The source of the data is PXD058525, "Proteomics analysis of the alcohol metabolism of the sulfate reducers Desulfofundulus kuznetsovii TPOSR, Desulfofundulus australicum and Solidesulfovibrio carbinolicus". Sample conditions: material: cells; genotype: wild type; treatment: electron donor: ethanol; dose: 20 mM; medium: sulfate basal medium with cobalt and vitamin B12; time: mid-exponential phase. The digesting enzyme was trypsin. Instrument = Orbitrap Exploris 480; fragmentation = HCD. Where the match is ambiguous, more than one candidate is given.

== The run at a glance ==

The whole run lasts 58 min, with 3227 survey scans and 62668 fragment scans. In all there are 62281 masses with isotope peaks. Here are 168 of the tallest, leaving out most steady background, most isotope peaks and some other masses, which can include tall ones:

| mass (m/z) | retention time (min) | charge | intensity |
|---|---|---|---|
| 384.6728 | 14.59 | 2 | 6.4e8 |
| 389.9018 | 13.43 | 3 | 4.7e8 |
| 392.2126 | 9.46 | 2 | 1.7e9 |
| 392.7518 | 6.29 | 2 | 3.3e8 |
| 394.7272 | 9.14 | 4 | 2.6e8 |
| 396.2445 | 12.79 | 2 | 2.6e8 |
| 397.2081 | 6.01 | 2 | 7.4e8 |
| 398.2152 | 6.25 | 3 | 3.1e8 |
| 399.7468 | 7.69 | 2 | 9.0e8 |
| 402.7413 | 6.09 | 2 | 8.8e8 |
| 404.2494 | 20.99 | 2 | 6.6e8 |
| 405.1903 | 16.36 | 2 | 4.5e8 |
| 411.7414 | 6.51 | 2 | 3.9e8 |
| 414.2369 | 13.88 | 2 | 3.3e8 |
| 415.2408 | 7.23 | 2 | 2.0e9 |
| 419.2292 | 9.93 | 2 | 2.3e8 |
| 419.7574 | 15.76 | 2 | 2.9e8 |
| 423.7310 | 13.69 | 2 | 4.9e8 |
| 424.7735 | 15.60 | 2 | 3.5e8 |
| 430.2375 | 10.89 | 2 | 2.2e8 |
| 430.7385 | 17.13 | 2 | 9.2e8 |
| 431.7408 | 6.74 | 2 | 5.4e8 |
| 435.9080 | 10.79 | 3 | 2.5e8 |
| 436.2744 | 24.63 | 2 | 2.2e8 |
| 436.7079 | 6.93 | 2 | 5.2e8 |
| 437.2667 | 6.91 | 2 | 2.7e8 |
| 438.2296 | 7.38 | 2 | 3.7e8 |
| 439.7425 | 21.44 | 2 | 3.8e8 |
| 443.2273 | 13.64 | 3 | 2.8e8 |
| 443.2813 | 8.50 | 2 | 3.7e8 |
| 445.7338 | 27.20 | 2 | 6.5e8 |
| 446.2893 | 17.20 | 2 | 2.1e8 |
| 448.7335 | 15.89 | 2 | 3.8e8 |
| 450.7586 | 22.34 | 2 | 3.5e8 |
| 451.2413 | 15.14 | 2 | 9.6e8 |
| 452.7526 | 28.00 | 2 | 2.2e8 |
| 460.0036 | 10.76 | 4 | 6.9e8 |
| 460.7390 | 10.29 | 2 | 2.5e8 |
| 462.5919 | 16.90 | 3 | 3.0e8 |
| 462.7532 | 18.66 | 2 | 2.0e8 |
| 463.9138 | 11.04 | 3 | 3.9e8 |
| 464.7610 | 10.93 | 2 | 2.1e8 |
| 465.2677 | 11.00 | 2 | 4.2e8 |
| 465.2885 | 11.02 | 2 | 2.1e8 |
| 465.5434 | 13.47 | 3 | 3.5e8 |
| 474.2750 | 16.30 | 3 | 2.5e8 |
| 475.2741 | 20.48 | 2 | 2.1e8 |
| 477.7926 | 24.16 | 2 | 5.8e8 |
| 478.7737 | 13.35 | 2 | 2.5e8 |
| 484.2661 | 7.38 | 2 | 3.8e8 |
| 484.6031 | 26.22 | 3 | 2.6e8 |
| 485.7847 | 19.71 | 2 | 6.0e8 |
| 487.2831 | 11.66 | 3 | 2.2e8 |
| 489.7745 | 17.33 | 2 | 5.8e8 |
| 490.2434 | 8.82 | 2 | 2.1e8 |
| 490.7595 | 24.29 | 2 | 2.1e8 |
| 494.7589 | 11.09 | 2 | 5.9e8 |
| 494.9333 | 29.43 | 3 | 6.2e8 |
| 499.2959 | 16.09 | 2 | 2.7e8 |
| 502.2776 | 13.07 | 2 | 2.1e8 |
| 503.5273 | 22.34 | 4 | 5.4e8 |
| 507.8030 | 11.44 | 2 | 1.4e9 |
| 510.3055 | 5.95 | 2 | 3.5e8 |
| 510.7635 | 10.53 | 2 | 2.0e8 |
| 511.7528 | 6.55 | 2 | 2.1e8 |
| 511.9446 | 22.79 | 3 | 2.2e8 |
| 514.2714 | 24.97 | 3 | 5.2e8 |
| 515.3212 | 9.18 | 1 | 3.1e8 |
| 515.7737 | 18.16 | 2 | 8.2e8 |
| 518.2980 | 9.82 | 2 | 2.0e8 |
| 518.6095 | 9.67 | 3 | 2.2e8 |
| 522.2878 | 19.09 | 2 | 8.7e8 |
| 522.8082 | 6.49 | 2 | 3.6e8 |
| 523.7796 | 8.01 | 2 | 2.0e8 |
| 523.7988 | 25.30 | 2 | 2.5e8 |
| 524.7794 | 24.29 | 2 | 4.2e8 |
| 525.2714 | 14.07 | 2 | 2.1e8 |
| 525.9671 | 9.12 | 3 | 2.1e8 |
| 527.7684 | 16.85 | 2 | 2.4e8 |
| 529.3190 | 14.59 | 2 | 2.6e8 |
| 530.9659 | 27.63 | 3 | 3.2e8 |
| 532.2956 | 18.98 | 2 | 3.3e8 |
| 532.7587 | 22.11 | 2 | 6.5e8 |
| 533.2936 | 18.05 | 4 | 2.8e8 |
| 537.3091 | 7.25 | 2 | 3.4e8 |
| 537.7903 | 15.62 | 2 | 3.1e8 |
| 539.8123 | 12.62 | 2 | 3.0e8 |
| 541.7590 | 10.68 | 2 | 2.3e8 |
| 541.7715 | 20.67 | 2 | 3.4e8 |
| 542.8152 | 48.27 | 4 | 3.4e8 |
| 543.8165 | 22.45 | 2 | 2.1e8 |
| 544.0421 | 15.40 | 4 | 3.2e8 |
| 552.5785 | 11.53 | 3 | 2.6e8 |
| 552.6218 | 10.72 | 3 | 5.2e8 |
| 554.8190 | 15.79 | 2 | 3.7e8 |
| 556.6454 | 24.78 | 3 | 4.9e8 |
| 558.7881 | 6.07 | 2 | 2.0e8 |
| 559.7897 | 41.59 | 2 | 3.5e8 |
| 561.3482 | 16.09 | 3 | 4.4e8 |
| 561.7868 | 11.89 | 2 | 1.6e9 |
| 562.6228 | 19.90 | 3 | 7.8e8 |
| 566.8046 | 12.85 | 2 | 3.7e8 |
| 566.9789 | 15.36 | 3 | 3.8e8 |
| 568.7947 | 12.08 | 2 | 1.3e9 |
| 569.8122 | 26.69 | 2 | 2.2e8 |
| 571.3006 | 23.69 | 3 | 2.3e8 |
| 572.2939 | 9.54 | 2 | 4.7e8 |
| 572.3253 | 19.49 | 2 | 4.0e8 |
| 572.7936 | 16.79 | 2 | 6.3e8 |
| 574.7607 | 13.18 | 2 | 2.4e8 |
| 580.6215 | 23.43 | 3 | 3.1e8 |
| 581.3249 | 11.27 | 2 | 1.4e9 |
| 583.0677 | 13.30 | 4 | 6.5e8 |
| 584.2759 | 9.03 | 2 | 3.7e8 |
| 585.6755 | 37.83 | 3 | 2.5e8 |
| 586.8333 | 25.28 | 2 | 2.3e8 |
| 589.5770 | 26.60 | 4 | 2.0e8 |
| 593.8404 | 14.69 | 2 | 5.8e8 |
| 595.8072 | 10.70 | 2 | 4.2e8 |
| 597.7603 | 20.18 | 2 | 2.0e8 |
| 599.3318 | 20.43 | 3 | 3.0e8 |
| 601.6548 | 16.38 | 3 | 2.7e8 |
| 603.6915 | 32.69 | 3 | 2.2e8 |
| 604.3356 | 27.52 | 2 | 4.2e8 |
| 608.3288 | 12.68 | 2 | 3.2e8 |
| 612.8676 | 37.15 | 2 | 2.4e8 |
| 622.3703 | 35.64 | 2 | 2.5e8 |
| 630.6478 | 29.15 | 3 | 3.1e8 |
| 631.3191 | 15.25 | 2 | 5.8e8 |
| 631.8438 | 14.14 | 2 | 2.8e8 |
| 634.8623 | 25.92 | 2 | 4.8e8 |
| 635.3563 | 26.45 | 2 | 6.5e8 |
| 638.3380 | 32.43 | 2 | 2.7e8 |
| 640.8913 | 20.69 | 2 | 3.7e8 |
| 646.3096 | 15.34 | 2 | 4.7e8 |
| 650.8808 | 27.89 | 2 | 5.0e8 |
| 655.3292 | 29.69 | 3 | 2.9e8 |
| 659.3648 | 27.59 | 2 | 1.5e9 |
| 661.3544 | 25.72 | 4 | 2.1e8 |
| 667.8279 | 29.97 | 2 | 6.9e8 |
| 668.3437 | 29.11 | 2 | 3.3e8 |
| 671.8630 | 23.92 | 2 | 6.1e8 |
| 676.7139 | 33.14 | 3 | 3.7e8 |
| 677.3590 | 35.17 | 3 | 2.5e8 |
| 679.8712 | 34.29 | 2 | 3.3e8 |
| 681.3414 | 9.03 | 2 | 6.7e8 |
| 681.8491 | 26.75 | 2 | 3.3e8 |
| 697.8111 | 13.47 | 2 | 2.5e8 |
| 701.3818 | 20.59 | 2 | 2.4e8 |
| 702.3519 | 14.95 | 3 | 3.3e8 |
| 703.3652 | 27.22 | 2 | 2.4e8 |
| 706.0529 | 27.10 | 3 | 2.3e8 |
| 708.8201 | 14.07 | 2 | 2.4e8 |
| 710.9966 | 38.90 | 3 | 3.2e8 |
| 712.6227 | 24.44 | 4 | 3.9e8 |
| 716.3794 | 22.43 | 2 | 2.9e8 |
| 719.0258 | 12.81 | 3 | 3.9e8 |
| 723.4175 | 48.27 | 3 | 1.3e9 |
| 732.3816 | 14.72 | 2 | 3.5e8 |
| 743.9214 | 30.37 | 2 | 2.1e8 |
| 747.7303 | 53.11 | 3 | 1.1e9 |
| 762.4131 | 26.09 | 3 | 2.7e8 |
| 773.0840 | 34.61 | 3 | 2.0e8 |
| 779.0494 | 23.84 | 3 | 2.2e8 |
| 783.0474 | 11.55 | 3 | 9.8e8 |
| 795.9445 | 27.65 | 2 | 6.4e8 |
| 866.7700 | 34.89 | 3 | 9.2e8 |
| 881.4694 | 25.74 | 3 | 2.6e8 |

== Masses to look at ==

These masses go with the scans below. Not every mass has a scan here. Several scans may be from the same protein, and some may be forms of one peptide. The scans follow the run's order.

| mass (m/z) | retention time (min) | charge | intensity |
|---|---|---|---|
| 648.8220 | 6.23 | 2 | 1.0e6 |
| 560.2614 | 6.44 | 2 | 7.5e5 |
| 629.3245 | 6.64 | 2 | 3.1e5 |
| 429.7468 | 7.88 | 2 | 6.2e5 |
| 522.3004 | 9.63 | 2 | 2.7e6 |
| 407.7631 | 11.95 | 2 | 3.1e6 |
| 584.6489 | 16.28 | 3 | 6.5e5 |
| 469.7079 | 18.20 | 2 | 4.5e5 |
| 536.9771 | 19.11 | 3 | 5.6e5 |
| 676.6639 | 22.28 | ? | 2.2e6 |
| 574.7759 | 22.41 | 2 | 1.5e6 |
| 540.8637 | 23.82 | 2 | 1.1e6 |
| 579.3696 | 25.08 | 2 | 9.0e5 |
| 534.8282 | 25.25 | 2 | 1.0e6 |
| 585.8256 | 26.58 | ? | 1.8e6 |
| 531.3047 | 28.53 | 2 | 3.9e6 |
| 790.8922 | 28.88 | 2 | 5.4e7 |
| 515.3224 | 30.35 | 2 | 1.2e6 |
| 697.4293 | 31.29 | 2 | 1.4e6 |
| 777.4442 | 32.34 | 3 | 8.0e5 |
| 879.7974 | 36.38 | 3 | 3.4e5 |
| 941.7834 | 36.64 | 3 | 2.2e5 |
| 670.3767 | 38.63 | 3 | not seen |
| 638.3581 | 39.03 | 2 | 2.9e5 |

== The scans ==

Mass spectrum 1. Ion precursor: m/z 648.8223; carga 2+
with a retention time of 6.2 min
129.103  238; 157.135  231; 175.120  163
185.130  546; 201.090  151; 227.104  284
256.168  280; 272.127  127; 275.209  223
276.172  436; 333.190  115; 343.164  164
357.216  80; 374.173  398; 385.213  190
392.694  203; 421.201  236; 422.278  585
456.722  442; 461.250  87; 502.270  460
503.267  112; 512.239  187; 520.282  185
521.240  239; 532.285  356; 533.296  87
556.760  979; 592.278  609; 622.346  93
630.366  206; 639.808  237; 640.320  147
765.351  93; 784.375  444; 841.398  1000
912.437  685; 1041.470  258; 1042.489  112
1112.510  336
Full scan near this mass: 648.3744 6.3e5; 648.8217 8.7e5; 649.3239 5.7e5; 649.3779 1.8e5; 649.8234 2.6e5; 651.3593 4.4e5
Fragment ions:
175.120	y1
333.190	y3
461.250	y4
532.285	y5
784.375	y7
392.694	y7++
841.398	y8
421.201	y8++
912.437	y9
456.722	y9++
1041.470	y10
521.240	y10++
1112.510	y11
556.760	y11++
592.278	y12++
185.130	b2
256.168	b3
385.213	b4
765.351	b8
512.239	y10-H2O++
374.173	b8-H2O++
157.135	a2
357.216	a4
639.808	parent-H2O++
640.320	parent-NH3++
201.090	internal AE
272.127	internal AAE
343.164	internal AAEA
Proposed sequence: LAAEAGHDAQSAR (0.99)
From: Response regulator (C3Y92_03240, A0A4P6HMI4, Solidesulfovibrio carbinolicus)

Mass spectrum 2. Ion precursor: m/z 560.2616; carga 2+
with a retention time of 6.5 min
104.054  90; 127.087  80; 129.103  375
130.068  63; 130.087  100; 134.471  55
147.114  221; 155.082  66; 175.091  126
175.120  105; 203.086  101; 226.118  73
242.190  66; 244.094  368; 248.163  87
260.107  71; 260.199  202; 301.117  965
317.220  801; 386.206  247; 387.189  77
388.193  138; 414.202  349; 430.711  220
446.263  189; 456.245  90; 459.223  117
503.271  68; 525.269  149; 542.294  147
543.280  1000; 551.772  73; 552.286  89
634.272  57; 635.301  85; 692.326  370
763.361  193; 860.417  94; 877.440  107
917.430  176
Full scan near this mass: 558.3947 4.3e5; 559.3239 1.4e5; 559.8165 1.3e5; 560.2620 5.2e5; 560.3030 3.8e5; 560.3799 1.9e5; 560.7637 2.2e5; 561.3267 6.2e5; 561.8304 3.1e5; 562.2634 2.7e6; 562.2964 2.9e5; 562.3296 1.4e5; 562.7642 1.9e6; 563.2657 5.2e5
Fragment ions:
147.114	y1
248.163	y2
635.301	y6
692.326	y7
763.361	y8
860.417	y9
430.711	y9++
917.430	y10
459.223	y10++
203.086	b2
260.107	b3
129.103	y1-H2O
130.087	y1-NH3
175.091	a2
226.118	internal AGP
104.054	immonium M
Proposed sequence: MAGPAGGSQDTK (0.99)
From: General secretion pathway protein (C3Y92_17050, A0A4P6HPZ7, Solidesulfovibrio carbinolicus)

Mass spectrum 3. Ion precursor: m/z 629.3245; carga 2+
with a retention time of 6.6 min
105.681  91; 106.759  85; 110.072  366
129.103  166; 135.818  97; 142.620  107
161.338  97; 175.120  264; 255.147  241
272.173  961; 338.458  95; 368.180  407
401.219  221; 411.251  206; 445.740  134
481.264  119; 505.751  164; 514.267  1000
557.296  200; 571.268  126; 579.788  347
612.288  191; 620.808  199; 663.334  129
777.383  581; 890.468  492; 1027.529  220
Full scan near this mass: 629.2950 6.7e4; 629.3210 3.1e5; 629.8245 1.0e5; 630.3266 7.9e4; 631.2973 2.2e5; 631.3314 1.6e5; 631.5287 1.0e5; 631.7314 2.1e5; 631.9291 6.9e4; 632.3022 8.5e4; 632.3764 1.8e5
Fragment ions:
175.120	y1
411.251	y3
663.334	y5
777.383	y6
890.468	y7
445.740	y7++
1027.529	y8
514.267	y8++
579.788	y9++
368.180	b3
481.264	b4
505.751	y8-NH3++
620.808	parent-NH3++
110.072	immonium H
Proposed sequence: VMHLNHDVHR (0.99)
From: Flagellar synthesis regulator FleN (C3Y92_11515, A0A4P6HMG4, Solidesulfovibrio carbinolicus)

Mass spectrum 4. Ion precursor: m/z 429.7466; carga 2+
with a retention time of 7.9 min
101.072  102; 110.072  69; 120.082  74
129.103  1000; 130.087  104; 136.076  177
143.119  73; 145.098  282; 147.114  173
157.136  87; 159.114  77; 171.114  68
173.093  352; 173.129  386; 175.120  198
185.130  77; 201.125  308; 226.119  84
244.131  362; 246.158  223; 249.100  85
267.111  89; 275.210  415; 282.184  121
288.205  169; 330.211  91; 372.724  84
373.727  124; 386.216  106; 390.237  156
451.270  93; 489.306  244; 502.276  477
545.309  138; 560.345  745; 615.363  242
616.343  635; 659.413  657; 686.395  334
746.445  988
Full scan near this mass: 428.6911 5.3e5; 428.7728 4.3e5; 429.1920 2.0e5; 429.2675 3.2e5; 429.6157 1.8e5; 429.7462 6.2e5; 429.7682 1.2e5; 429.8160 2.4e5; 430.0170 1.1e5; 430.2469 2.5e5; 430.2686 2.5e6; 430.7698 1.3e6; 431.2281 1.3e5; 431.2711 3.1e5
Fragment ions:
175.120	y1
502.276	y5
615.363	y6
686.395	y7
173.093	b2
244.131	b3
226.119	b3-H2O
145.098	a2
Proposed sequence: TAALAAANR (0.98)
From: histidine kinase (C3Y92_05040, A0A4P6HL58, Solidesulfovibrio carbinolicus)
Likely interfering peptide: LSVAVDKK (2+, m/z 430.27): y1 147.114, b2 201.125, y2 275.210, y3 390.237, y4 489.306, y5 560.345, y6 659.413, y7 746.445

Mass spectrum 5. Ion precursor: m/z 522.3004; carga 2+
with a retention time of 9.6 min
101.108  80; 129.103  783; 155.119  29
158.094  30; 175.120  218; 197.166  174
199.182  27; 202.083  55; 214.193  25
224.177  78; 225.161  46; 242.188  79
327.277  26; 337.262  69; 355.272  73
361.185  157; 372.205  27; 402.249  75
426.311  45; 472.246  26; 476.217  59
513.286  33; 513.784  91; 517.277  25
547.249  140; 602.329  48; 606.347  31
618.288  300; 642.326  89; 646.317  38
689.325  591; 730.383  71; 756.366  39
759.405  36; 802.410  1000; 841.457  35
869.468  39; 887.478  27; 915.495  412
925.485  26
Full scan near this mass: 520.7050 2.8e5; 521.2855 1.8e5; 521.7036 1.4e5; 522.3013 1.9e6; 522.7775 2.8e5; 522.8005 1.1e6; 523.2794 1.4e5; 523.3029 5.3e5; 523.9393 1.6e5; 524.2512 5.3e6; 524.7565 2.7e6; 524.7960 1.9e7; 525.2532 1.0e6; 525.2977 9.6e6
Fragment ions:
175.120	y1
361.185	y3
476.217	y4
547.249	y5
618.288	y6
689.325	y7
802.410	y8
915.495	y9
242.188	b2
355.272	b3
426.311	b4
158.094	y1-NH3
224.177	b2-H2O
225.161	b2-NH3
337.262	b3-H2O
101.108	a1
214.193	a2
327.277	a3
513.784	parent-NH3++
Proposed sequence: KLLAAADADR (0.99)
From: Response regulator (C3Y92_03240, A0A4P6HMI4, Solidesulfovibrio carbinolicus)

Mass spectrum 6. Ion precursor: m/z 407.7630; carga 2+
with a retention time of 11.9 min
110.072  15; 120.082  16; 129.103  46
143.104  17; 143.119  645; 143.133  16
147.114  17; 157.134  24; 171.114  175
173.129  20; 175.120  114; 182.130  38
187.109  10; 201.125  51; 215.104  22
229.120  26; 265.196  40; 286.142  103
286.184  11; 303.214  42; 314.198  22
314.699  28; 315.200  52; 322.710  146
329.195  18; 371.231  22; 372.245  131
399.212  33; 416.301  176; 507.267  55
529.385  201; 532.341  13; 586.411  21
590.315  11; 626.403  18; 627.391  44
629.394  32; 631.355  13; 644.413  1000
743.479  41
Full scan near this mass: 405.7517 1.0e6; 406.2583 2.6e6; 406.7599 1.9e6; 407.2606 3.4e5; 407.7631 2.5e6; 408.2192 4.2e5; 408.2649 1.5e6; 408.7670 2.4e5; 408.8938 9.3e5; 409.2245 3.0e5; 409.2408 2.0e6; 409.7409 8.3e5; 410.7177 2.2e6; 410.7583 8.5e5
Fragment ions:
175.120	y1
303.214	y2
416.301	y3
529.385	y4
265.196	y4++
644.413	y5
322.710	y5++
743.479	y6
372.245	y6++
171.114	b2
286.142	b3
626.403	y5-H2O
627.391	y5-NH3
314.198	y5-NH3++
143.119	a2
187.109	internal VD-CO
201.125	internal DI-CO
215.104	internal VD
229.120	internal DI
Proposed sequence: AVDILKR (0.99)
From: MBOAT family protein (C3Y92_03540, A0A4P6HGY3, Solidesulfovibrio carbinolicus)

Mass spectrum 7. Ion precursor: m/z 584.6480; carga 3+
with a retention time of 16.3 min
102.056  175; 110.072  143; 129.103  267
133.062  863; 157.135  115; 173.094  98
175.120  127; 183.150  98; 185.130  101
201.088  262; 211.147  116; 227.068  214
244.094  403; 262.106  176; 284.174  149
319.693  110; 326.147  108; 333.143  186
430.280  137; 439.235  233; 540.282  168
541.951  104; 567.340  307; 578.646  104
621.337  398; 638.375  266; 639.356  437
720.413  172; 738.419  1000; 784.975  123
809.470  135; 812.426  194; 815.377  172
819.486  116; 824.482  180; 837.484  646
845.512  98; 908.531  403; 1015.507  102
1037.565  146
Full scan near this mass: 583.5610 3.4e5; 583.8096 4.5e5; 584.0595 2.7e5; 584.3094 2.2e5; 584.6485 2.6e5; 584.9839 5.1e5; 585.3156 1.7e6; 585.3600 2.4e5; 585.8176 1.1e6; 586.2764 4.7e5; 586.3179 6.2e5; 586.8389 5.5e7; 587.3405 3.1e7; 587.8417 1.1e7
Fragment ions:
175.120	y1
430.280	y4
567.340	y5
284.174	y5++
638.375	y6
319.693	y6++
824.482	y8
812.426	y17++
541.951	y17+++
815.377	b9
1015.507	b11
720.413	y7-NH3
578.646	parent-H2O+++
244.094	internal GEG
102.056	immonium E
110.072	immonium H
Proposed sequence: KPGEGTGMGLSVAHGVVR (0.90)
From: histidine kinase (C3Y92_05040, A0A4P6HL58, Solidesulfovibrio carbinolicus)
Likely interfering peptide: TSHITVVVAEN (2+, m/z 585.32): y1 133.062, y2 262.106, b3 326.147, y3 333.143, b4 439.235, b5 540.282, b6 639.356, b7 738.419, b8 837.484, b9 908.531, b10 1037.565

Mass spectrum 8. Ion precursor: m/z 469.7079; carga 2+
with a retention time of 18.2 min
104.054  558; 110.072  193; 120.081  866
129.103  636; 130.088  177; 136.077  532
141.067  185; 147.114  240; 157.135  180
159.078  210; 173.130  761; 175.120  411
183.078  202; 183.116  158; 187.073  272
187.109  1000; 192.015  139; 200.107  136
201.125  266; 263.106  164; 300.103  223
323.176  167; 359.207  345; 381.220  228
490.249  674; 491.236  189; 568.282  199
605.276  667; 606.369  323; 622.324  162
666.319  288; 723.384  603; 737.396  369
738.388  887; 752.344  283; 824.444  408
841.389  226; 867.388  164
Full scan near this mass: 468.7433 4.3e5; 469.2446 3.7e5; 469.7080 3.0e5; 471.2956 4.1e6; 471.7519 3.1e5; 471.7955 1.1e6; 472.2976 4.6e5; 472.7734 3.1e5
Fragment ions:
175.120	y1
359.207	y3
490.249	y4
605.276	y5
752.344	y6
187.073	b2
159.078	a2
104.054	immonium M
120.081	immonium F
Proposed sequence: ADFDMPSR (0.99)
From: Response regulator (C3Y92_03240, A0A4P6HMI4, Solidesulfovibrio carbinolicus)

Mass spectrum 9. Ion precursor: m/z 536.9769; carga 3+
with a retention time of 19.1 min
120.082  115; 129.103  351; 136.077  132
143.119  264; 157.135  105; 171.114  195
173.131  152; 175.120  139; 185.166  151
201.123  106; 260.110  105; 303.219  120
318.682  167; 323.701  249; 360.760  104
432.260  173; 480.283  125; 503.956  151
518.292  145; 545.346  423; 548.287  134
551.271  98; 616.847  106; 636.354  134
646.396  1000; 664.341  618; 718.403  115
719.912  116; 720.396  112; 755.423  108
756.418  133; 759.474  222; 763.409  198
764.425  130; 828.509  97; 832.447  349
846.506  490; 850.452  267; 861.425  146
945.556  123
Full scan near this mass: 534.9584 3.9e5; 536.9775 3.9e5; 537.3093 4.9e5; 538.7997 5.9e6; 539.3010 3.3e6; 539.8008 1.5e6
Fragment ions:
303.219	y2
432.260	y3
545.346	y4
646.396	y5
323.701	y5++
759.474	y6
846.506	y7
945.556	y8
719.912	y13++
755.423	y14++
503.956	y14+++
171.114	b2
551.271	b6
664.341	b7
763.409	b8
850.452	b9
129.103	y1-H2O
828.509	y7-H2O
832.447	b9-H2O
143.119	a2
636.354	a7
173.131	internal SL-CO
201.123	internal SL
Proposed sequence: VAAHDGLVSLTIERK (0.99)
From: Response regulator (C3Y92_03240, A0A4P6HMI4, Solidesulfovibrio carbinolicus)

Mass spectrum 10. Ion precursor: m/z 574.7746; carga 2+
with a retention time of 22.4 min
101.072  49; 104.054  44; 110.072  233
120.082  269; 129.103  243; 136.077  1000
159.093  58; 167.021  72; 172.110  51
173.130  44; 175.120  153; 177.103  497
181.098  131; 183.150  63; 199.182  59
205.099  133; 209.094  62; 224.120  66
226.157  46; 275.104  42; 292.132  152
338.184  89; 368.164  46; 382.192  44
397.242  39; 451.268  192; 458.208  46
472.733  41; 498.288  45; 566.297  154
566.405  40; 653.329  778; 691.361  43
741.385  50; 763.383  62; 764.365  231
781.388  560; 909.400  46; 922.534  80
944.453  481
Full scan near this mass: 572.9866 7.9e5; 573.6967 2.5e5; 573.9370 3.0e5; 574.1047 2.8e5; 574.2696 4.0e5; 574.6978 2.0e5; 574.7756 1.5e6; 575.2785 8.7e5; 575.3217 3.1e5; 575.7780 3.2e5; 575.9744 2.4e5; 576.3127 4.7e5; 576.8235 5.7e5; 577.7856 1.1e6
Fragment ions:
175.120	y1
338.184	y2
451.268	y3
566.297	y4
653.329	y5
781.388	y6
944.453	y7
472.733	y7++
205.099	b2
368.164	b3
763.383	y6-H2O
764.365	y6-NH3
382.192	y6-H2O++
177.103	a2
292.132	internal YQ
101.072	immonium Q
120.082	immonium F
136.077	immonium Y
Proposed sequence: GFYQSDIYR (0.99)
From: Response regulator (C3Y92_03240, A0A4P6HMI4, Solidesulfovibrio carbinolicus)

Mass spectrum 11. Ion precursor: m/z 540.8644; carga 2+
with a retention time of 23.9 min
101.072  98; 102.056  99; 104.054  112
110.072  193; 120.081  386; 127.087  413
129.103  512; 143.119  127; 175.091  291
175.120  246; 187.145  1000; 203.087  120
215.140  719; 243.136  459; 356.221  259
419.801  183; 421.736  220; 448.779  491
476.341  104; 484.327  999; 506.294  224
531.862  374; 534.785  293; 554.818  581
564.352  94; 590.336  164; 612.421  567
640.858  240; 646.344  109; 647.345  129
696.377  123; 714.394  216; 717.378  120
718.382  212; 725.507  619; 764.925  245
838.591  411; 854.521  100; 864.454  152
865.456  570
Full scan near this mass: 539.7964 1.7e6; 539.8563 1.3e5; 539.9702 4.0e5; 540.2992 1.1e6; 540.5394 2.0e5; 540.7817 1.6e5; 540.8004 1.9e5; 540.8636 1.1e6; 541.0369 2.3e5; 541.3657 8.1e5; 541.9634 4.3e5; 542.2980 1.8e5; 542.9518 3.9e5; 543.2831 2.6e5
Fragment ions:
175.120	y1
484.327	y4
612.421	y5
725.507	y6
838.591	y7
419.801	y7++
476.341	y8++
243.136	b2
356.221	b3
102.056	a1
215.140	a2
531.862	parent-H2O++
Proposed sequence: ELLLKPVLR (0.99)
From: histidine kinase (C3Y92_05040, A0A4P6HL58, Solidesulfovibrio carbinolicus)

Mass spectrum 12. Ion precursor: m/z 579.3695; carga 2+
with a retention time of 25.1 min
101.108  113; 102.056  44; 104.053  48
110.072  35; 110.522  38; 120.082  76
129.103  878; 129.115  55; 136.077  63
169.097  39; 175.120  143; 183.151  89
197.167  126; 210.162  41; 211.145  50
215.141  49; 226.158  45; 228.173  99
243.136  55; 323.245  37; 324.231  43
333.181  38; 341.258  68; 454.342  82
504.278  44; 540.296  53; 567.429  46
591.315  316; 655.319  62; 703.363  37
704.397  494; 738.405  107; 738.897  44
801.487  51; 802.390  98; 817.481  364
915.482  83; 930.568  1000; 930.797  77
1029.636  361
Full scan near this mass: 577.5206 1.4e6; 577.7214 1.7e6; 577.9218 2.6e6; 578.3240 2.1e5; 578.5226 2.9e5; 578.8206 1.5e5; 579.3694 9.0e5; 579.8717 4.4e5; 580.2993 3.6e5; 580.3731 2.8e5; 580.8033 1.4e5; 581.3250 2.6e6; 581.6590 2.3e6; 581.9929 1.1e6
Fragment ions:
175.120	y1
504.278	y4
591.315	y5
704.397	y6
817.481	y7
930.568	y8
1029.636	y9
228.173	b2
341.258	b3
454.342	b4
567.429	b5
210.162	b2-H2O
211.145	b2-NH3
323.245	b3-H2O
324.231	b3-NH3
101.108	a1
215.141	internal LE-CO
243.136	internal LE
102.056	immonium E
129.115	immonium R
Proposed sequence: KVLLLSSLER (0.99)
From: Response regulator (C3Y92_03240, A0A4P6HMI4, Solidesulfovibrio carbinolicus)

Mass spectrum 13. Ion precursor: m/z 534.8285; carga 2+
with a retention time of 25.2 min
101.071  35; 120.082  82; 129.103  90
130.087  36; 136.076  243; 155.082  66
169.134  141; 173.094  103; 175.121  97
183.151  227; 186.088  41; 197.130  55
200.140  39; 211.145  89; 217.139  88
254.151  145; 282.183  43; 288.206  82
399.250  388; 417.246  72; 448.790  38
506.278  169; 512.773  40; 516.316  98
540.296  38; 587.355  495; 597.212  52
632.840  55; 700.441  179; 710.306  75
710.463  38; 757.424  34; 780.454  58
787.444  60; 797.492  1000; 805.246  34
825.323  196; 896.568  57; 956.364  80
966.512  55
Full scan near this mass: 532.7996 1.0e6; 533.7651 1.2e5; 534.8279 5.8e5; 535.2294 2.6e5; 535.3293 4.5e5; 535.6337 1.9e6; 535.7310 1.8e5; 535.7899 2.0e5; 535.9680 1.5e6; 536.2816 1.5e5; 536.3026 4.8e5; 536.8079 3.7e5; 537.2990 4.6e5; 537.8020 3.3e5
Fragment ions:
175.121	y1
288.206	y2
417.246	y3
516.316	y4
587.355	y5
700.441	y6
797.492	y7
399.250	y7++
896.568	y8
448.790	y8++
173.094	b2
155.082	b2-H2O
254.151	b3-H2O
169.134	internal VP-CO
183.151	internal PI-CO
197.130	internal VP
211.145	internal PI
282.183	internal PIA
Proposed sequence: ATVPIAVEIR (0.99)
From: histidine kinase (C3Y92_05040, A0A4P6HL58, Solidesulfovibrio carbinolicus)

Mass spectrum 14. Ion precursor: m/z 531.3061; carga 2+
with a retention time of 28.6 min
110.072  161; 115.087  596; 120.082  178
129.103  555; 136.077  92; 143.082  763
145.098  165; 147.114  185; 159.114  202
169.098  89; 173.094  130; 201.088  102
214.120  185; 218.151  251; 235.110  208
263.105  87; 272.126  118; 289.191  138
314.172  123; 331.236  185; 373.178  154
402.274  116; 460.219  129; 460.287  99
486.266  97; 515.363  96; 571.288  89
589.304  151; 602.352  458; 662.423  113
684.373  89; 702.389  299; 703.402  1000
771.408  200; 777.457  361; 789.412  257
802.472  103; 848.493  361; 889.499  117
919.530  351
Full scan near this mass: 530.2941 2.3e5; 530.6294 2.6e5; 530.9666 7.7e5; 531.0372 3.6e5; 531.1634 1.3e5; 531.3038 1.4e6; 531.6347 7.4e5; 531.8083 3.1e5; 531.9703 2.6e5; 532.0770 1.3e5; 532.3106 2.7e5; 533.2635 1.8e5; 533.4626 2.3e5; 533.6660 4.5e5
Fragment ions:
147.114	y1
218.151	y2
289.191	y3
402.274	y4
515.363	y5
662.423	y6
777.457	y7
848.493	y8
919.530	y9
143.082	b2
214.120	b3
129.103	y1-H2O
115.087	a2
120.082	immonium F
Proposed sequence: AAAADFLLAAK (0.99)
From: Response regulator (C3Y92_03240, A0A4P6HMI4, Solidesulfovibrio carbinolicus)
Likely interfering peptide: DFKPTLSVTAAELAK (3+, m/z 530.97): b2 263.105, y3 331.236, b5 589.304, y6 602.352, b6 702.389, y7 703.402, y8 802.472

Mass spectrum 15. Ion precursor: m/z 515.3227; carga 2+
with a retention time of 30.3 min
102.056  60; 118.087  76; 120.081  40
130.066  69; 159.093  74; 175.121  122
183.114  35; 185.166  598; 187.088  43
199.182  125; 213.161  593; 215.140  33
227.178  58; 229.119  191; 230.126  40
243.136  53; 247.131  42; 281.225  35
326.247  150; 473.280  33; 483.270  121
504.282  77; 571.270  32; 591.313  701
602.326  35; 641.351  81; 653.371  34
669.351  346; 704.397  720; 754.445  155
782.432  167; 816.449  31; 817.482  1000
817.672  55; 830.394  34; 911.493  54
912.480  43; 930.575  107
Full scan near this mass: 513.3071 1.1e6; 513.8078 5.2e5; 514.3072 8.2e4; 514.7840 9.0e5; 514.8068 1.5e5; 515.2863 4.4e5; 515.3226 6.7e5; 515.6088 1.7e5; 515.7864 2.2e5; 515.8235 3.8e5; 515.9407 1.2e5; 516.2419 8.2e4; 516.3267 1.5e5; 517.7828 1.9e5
Against scan 12, this peptide measures about 128.09 Da lighter. Recurring here: that scan's y1, y4, y5, y6, y7 and y8. Moved by the same mass: that scan's b3 to 213.161 (b2 here), b4 to 326.247 (b3 here).
Fragment ions:
175.121	y1
504.282	y4
591.313	y5
704.397	y6
817.482	y7
930.575	y8
213.161	b2
326.247	b3
185.166	a2
199.182	internal LL-CO
215.140	internal LE-CO
227.178	internal LL
243.136	internal LE
102.056	immonium E
Proposed sequence: VLLLSSLER (0.99)
From: Response regulator (C3Y92_03240, A0A4P6HMI4, Solidesulfovibrio carbinolicus)

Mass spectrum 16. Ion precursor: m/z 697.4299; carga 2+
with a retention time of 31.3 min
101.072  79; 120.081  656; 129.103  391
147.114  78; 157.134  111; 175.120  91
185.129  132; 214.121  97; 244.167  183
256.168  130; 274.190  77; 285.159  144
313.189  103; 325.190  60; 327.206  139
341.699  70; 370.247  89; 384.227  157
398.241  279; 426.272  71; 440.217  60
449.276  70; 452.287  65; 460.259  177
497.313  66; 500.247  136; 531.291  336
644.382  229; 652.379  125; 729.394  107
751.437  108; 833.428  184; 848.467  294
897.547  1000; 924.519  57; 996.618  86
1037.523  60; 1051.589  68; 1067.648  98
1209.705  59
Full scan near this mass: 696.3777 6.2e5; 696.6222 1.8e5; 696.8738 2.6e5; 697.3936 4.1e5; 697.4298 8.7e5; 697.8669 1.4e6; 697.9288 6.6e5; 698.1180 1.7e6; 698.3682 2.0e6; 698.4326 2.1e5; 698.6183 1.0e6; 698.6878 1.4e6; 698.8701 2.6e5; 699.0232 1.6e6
Fragment ions:
147.114	y1
897.547	y9
449.276	y9++
996.618	y10
1067.648	y11
185.129	b2
256.168	b3
327.206	b4
398.241	b5
497.313	b6
129.103	y1-H2O
157.134	a2
370.247	a5
214.121	internal AAA
313.189	internal AAAV
325.190	internal AVPG
440.217	internal PGVAD
Proposed sequence: AIAAAVPGVADVLVK (0.90)
From: Response regulator (C3Y92_03240, A0A4P6HMI4, Solidesulfovibrio carbinolicus)
Likely interfering peptide: AEGKNPLTIDSKAPAGDFQGFLAGEVR (4+, m/z 697.87): y1 175.120, y2 274.190, b5 500.247, y5 531.291, y6 644.382, y8 848.467, b9 924.519

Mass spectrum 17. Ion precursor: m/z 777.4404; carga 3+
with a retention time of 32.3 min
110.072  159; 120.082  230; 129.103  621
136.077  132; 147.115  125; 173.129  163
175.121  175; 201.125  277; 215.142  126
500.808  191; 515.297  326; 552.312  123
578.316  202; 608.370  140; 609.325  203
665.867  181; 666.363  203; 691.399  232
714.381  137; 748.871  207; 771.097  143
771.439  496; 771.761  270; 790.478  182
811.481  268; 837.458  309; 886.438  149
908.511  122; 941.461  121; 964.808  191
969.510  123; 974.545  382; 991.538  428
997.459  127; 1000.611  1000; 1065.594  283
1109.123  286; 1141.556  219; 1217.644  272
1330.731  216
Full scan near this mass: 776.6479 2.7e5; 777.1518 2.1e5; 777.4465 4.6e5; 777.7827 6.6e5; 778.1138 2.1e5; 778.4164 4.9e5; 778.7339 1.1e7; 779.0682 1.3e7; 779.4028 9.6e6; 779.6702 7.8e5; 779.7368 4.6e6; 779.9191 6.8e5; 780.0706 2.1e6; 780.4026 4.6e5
Fragment ions:
147.115	y1
578.316	y6
691.399	y7
790.478	y8
1000.611	y10
500.808	y10++
811.481	y17++
908.511	y19++
1065.594	y22++
1109.123	y23++
201.125	b2
515.297	b5
837.458	b9
991.538	b11
1217.644	b13
609.325	b13++
1330.731	b14
665.867	b14++
714.381	b15++
129.103	y1-H2O
173.129	a2
771.439	parent-H2O+++
771.761	parent-NH3+++
666.363	b14++ iso1
Proposed sequence: ISSARPPAGPGPELPLVLSVTSGK (0.90)
From: Flagellar synthesis regulator FleN (C3Y92_11515, A0A4P6HMG4, Solidesulfovibrio carbinolicus)

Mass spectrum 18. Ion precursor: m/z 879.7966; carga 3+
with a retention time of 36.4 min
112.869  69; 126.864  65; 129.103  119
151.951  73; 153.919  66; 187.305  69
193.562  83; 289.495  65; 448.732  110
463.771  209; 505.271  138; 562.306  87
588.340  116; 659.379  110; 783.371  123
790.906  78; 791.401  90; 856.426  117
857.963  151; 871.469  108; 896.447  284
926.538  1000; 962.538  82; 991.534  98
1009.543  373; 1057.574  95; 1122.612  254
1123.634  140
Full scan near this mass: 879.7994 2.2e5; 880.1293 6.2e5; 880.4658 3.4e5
Fragment ions:
588.340	y6
659.379	y7
926.538	y10
463.771	y10++
1057.574	y11
871.469	y17++
783.371	b7
896.447	b8
448.732	b8++
1009.543	b9
505.271	b9++
1122.612	b10
790.906	b14++
856.426	b15++
129.103	y1-H2O
991.534	b9-H2O
791.401	b14++ iso1
Proposed sequence: ERPGDIDLLITDQNMPGLAGAELAK (0.90)
From: histidine kinase (C3Y92_05040, A0A4P6HL58, Solidesulfovibrio carbinolicus)

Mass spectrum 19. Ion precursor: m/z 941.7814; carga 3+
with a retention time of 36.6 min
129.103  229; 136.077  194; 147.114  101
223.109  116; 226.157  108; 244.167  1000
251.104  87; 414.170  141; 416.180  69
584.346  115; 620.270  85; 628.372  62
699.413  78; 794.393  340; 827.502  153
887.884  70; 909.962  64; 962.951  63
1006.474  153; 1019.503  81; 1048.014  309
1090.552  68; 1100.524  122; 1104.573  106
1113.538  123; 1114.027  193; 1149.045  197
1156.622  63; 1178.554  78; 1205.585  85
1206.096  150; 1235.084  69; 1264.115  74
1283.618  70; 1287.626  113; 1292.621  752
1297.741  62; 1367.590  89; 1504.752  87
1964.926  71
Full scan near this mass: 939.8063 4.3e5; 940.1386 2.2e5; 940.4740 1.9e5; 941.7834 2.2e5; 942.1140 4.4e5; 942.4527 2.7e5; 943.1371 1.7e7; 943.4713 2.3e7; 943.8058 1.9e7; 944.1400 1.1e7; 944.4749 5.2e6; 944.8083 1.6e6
Fragment ions:
794.393	y6
1006.474	y8
962.951	y16++
1019.503	y17++
1048.014	y18++
1113.538	y19++
1149.045	y20++
1205.585	y21++
251.104	b2
414.170	b3
1235.084	b22-NH3++
223.109	a2
136.077	immonium Y
1206.096	y21++ iso1
Proposed sequence: SYYLAMGLTREPFSNSPDPDMLYR (0.90)
From: General secretion pathway protein (C3Y92_17050, A0A4P6HPZ7, Solidesulfovibrio carbinolicus)

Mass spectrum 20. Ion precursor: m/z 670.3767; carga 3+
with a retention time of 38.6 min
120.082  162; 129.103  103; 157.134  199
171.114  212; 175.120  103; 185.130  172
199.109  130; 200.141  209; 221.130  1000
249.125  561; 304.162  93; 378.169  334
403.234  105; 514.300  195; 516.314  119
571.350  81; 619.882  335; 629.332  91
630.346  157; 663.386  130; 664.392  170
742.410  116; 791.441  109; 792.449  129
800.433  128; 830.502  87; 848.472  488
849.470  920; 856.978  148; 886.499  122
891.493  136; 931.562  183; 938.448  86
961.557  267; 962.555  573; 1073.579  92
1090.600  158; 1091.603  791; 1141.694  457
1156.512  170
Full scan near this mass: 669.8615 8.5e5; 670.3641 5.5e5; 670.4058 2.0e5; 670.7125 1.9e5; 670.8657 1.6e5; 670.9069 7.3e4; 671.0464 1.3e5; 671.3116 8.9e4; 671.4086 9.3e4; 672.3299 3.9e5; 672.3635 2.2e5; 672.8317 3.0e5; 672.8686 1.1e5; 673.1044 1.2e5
Fragment ions: none made
Proposed sequence: unknown

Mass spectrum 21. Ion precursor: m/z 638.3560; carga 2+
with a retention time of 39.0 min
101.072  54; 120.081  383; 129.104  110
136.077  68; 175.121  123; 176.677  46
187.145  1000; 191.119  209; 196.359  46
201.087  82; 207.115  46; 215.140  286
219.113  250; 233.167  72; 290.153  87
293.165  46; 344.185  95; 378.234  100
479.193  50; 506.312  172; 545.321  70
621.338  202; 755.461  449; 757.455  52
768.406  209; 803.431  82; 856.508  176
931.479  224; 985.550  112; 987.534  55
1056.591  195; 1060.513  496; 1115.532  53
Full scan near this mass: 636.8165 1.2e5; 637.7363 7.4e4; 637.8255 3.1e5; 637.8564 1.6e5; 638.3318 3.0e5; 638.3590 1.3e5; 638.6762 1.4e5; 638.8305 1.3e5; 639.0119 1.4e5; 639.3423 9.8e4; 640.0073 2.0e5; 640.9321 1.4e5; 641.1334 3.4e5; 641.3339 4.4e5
Fragment ions:
175.121	y1
545.321	y4
755.461	y6
378.234	y6++
856.508	y7
985.550	y8
1056.591	y9
219.113	b2
290.153	b3
191.119	a2
120.081	immonium F
Proposed sequence: FAAETPLAWLR picked at isotope +1 (0.99)
From: Uncharacterized protein (C3Y92_03175, A0A4P6HHP2, Solidesulfovibrio carbinolicus)

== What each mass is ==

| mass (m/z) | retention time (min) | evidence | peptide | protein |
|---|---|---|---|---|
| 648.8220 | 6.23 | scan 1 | LAAEAGHDAQSAR | Response regulator (A0A4P6HMI4) |
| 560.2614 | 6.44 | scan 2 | MAGPAGGSQDTK | General secretion pathway protein (A0A4P6HPZ7) |
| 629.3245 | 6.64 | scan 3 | VMHLNHDVHR | Flagellar synthesis regulator FleN (A0A4P6HMG4) |
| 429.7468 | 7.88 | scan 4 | TAALAAANR | histidine kinase (A0A4P6HL58) |
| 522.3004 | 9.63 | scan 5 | KLLAAADADR | Response regulator (A0A4P6HMI4) |
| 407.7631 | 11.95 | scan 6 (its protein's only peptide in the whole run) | AVDILKR | MBOAT family protein (A0A4P6HGY3) (rests on one peptide) |
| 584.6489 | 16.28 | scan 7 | KPGEGTGMGLSVAHGVVR | histidine kinase (A0A4P6HL58) |
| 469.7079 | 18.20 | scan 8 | ADFDMPSR | Response regulator (A0A4P6HMI4) |
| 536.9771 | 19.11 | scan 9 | VAAHDGLVSLTIERK | Response regulator (A0A4P6HMI4) |
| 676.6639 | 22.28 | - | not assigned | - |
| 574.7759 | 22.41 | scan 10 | GFYQSDIYR | Response regulator (A0A4P6HMI4) |
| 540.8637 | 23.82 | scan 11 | ELLLKPVLR | histidine kinase (A0A4P6HL58) |
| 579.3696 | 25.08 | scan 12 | KVLLLSSLER | Response regulator (A0A4P6HMI4) |
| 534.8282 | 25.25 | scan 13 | ATVPIAVEIR | histidine kinase (A0A4P6HL58) |
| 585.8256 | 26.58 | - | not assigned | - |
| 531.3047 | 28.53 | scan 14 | AAAADFLLAAK | Response regulator (A0A4P6HMI4) |
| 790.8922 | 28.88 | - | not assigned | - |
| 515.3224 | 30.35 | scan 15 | VLLLSSLER | Response regulator (A0A4P6HMI4) |
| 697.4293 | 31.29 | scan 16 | AIAAAVPGVADVLVK | Response regulator (A0A4P6HMI4) |
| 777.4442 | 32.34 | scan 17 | ISSARPPAGPGPELPLVLSVTSGK | Flagellar synthesis regulator FleN (A0A4P6HMG4) |
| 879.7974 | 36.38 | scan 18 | ERPGDIDLLITDQNMPGLAGAELAK | histidine kinase (A0A4P6HL58) |
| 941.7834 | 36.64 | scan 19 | SYYLAMGLTREPFSNSPDPDMLYR | General secretion pathway protein (A0A4P6HPZ7) |
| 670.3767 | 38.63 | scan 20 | not assigned | - |
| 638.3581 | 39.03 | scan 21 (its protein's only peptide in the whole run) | FAAETPLAWLR picked at isotope +1 | Uncharacterized protein (A0A4P6HHP2) (rests on one peptide) |

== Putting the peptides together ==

- Scans 1, 5, 8, 9, 10, 12, 14, 15 and 16: 9 peptides of Response regulator (C3Y92_03240, A0A4P6HMI4, Solidesulfovibrio carbinolicus). These scans cover residues 121-143, 197-207, 221-244, 248-262, 266-274 and 276-283 of its 411 residues.
- Scans 2 and 19: 2 peptides of General secretion pathway protein (C3Y92_17050, A0A4P6HPZ7, Solidesulfovibrio carbinolicus). These scans cover residues 2-25 and 630-641 of its 652 residues.
- Scans 3 and 17: 2 peptides of Flagellar synthesis regulator FleN (C3Y92_11515, A0A4P6HMG4, Solidesulfovibrio carbinolicus). These scans cover residues 5-28 and 175-184 of its 288 residues.
- Scans 4, 7, 11, 13 and 18: 5 peptides of histidine kinase (C3Y92_05040, A0A4P6HL58, Solidesulfovibrio carbinolicus). These scans cover residues 178-186, 419-428, 519-536, 624-648 and 681-689 of its 705 residues.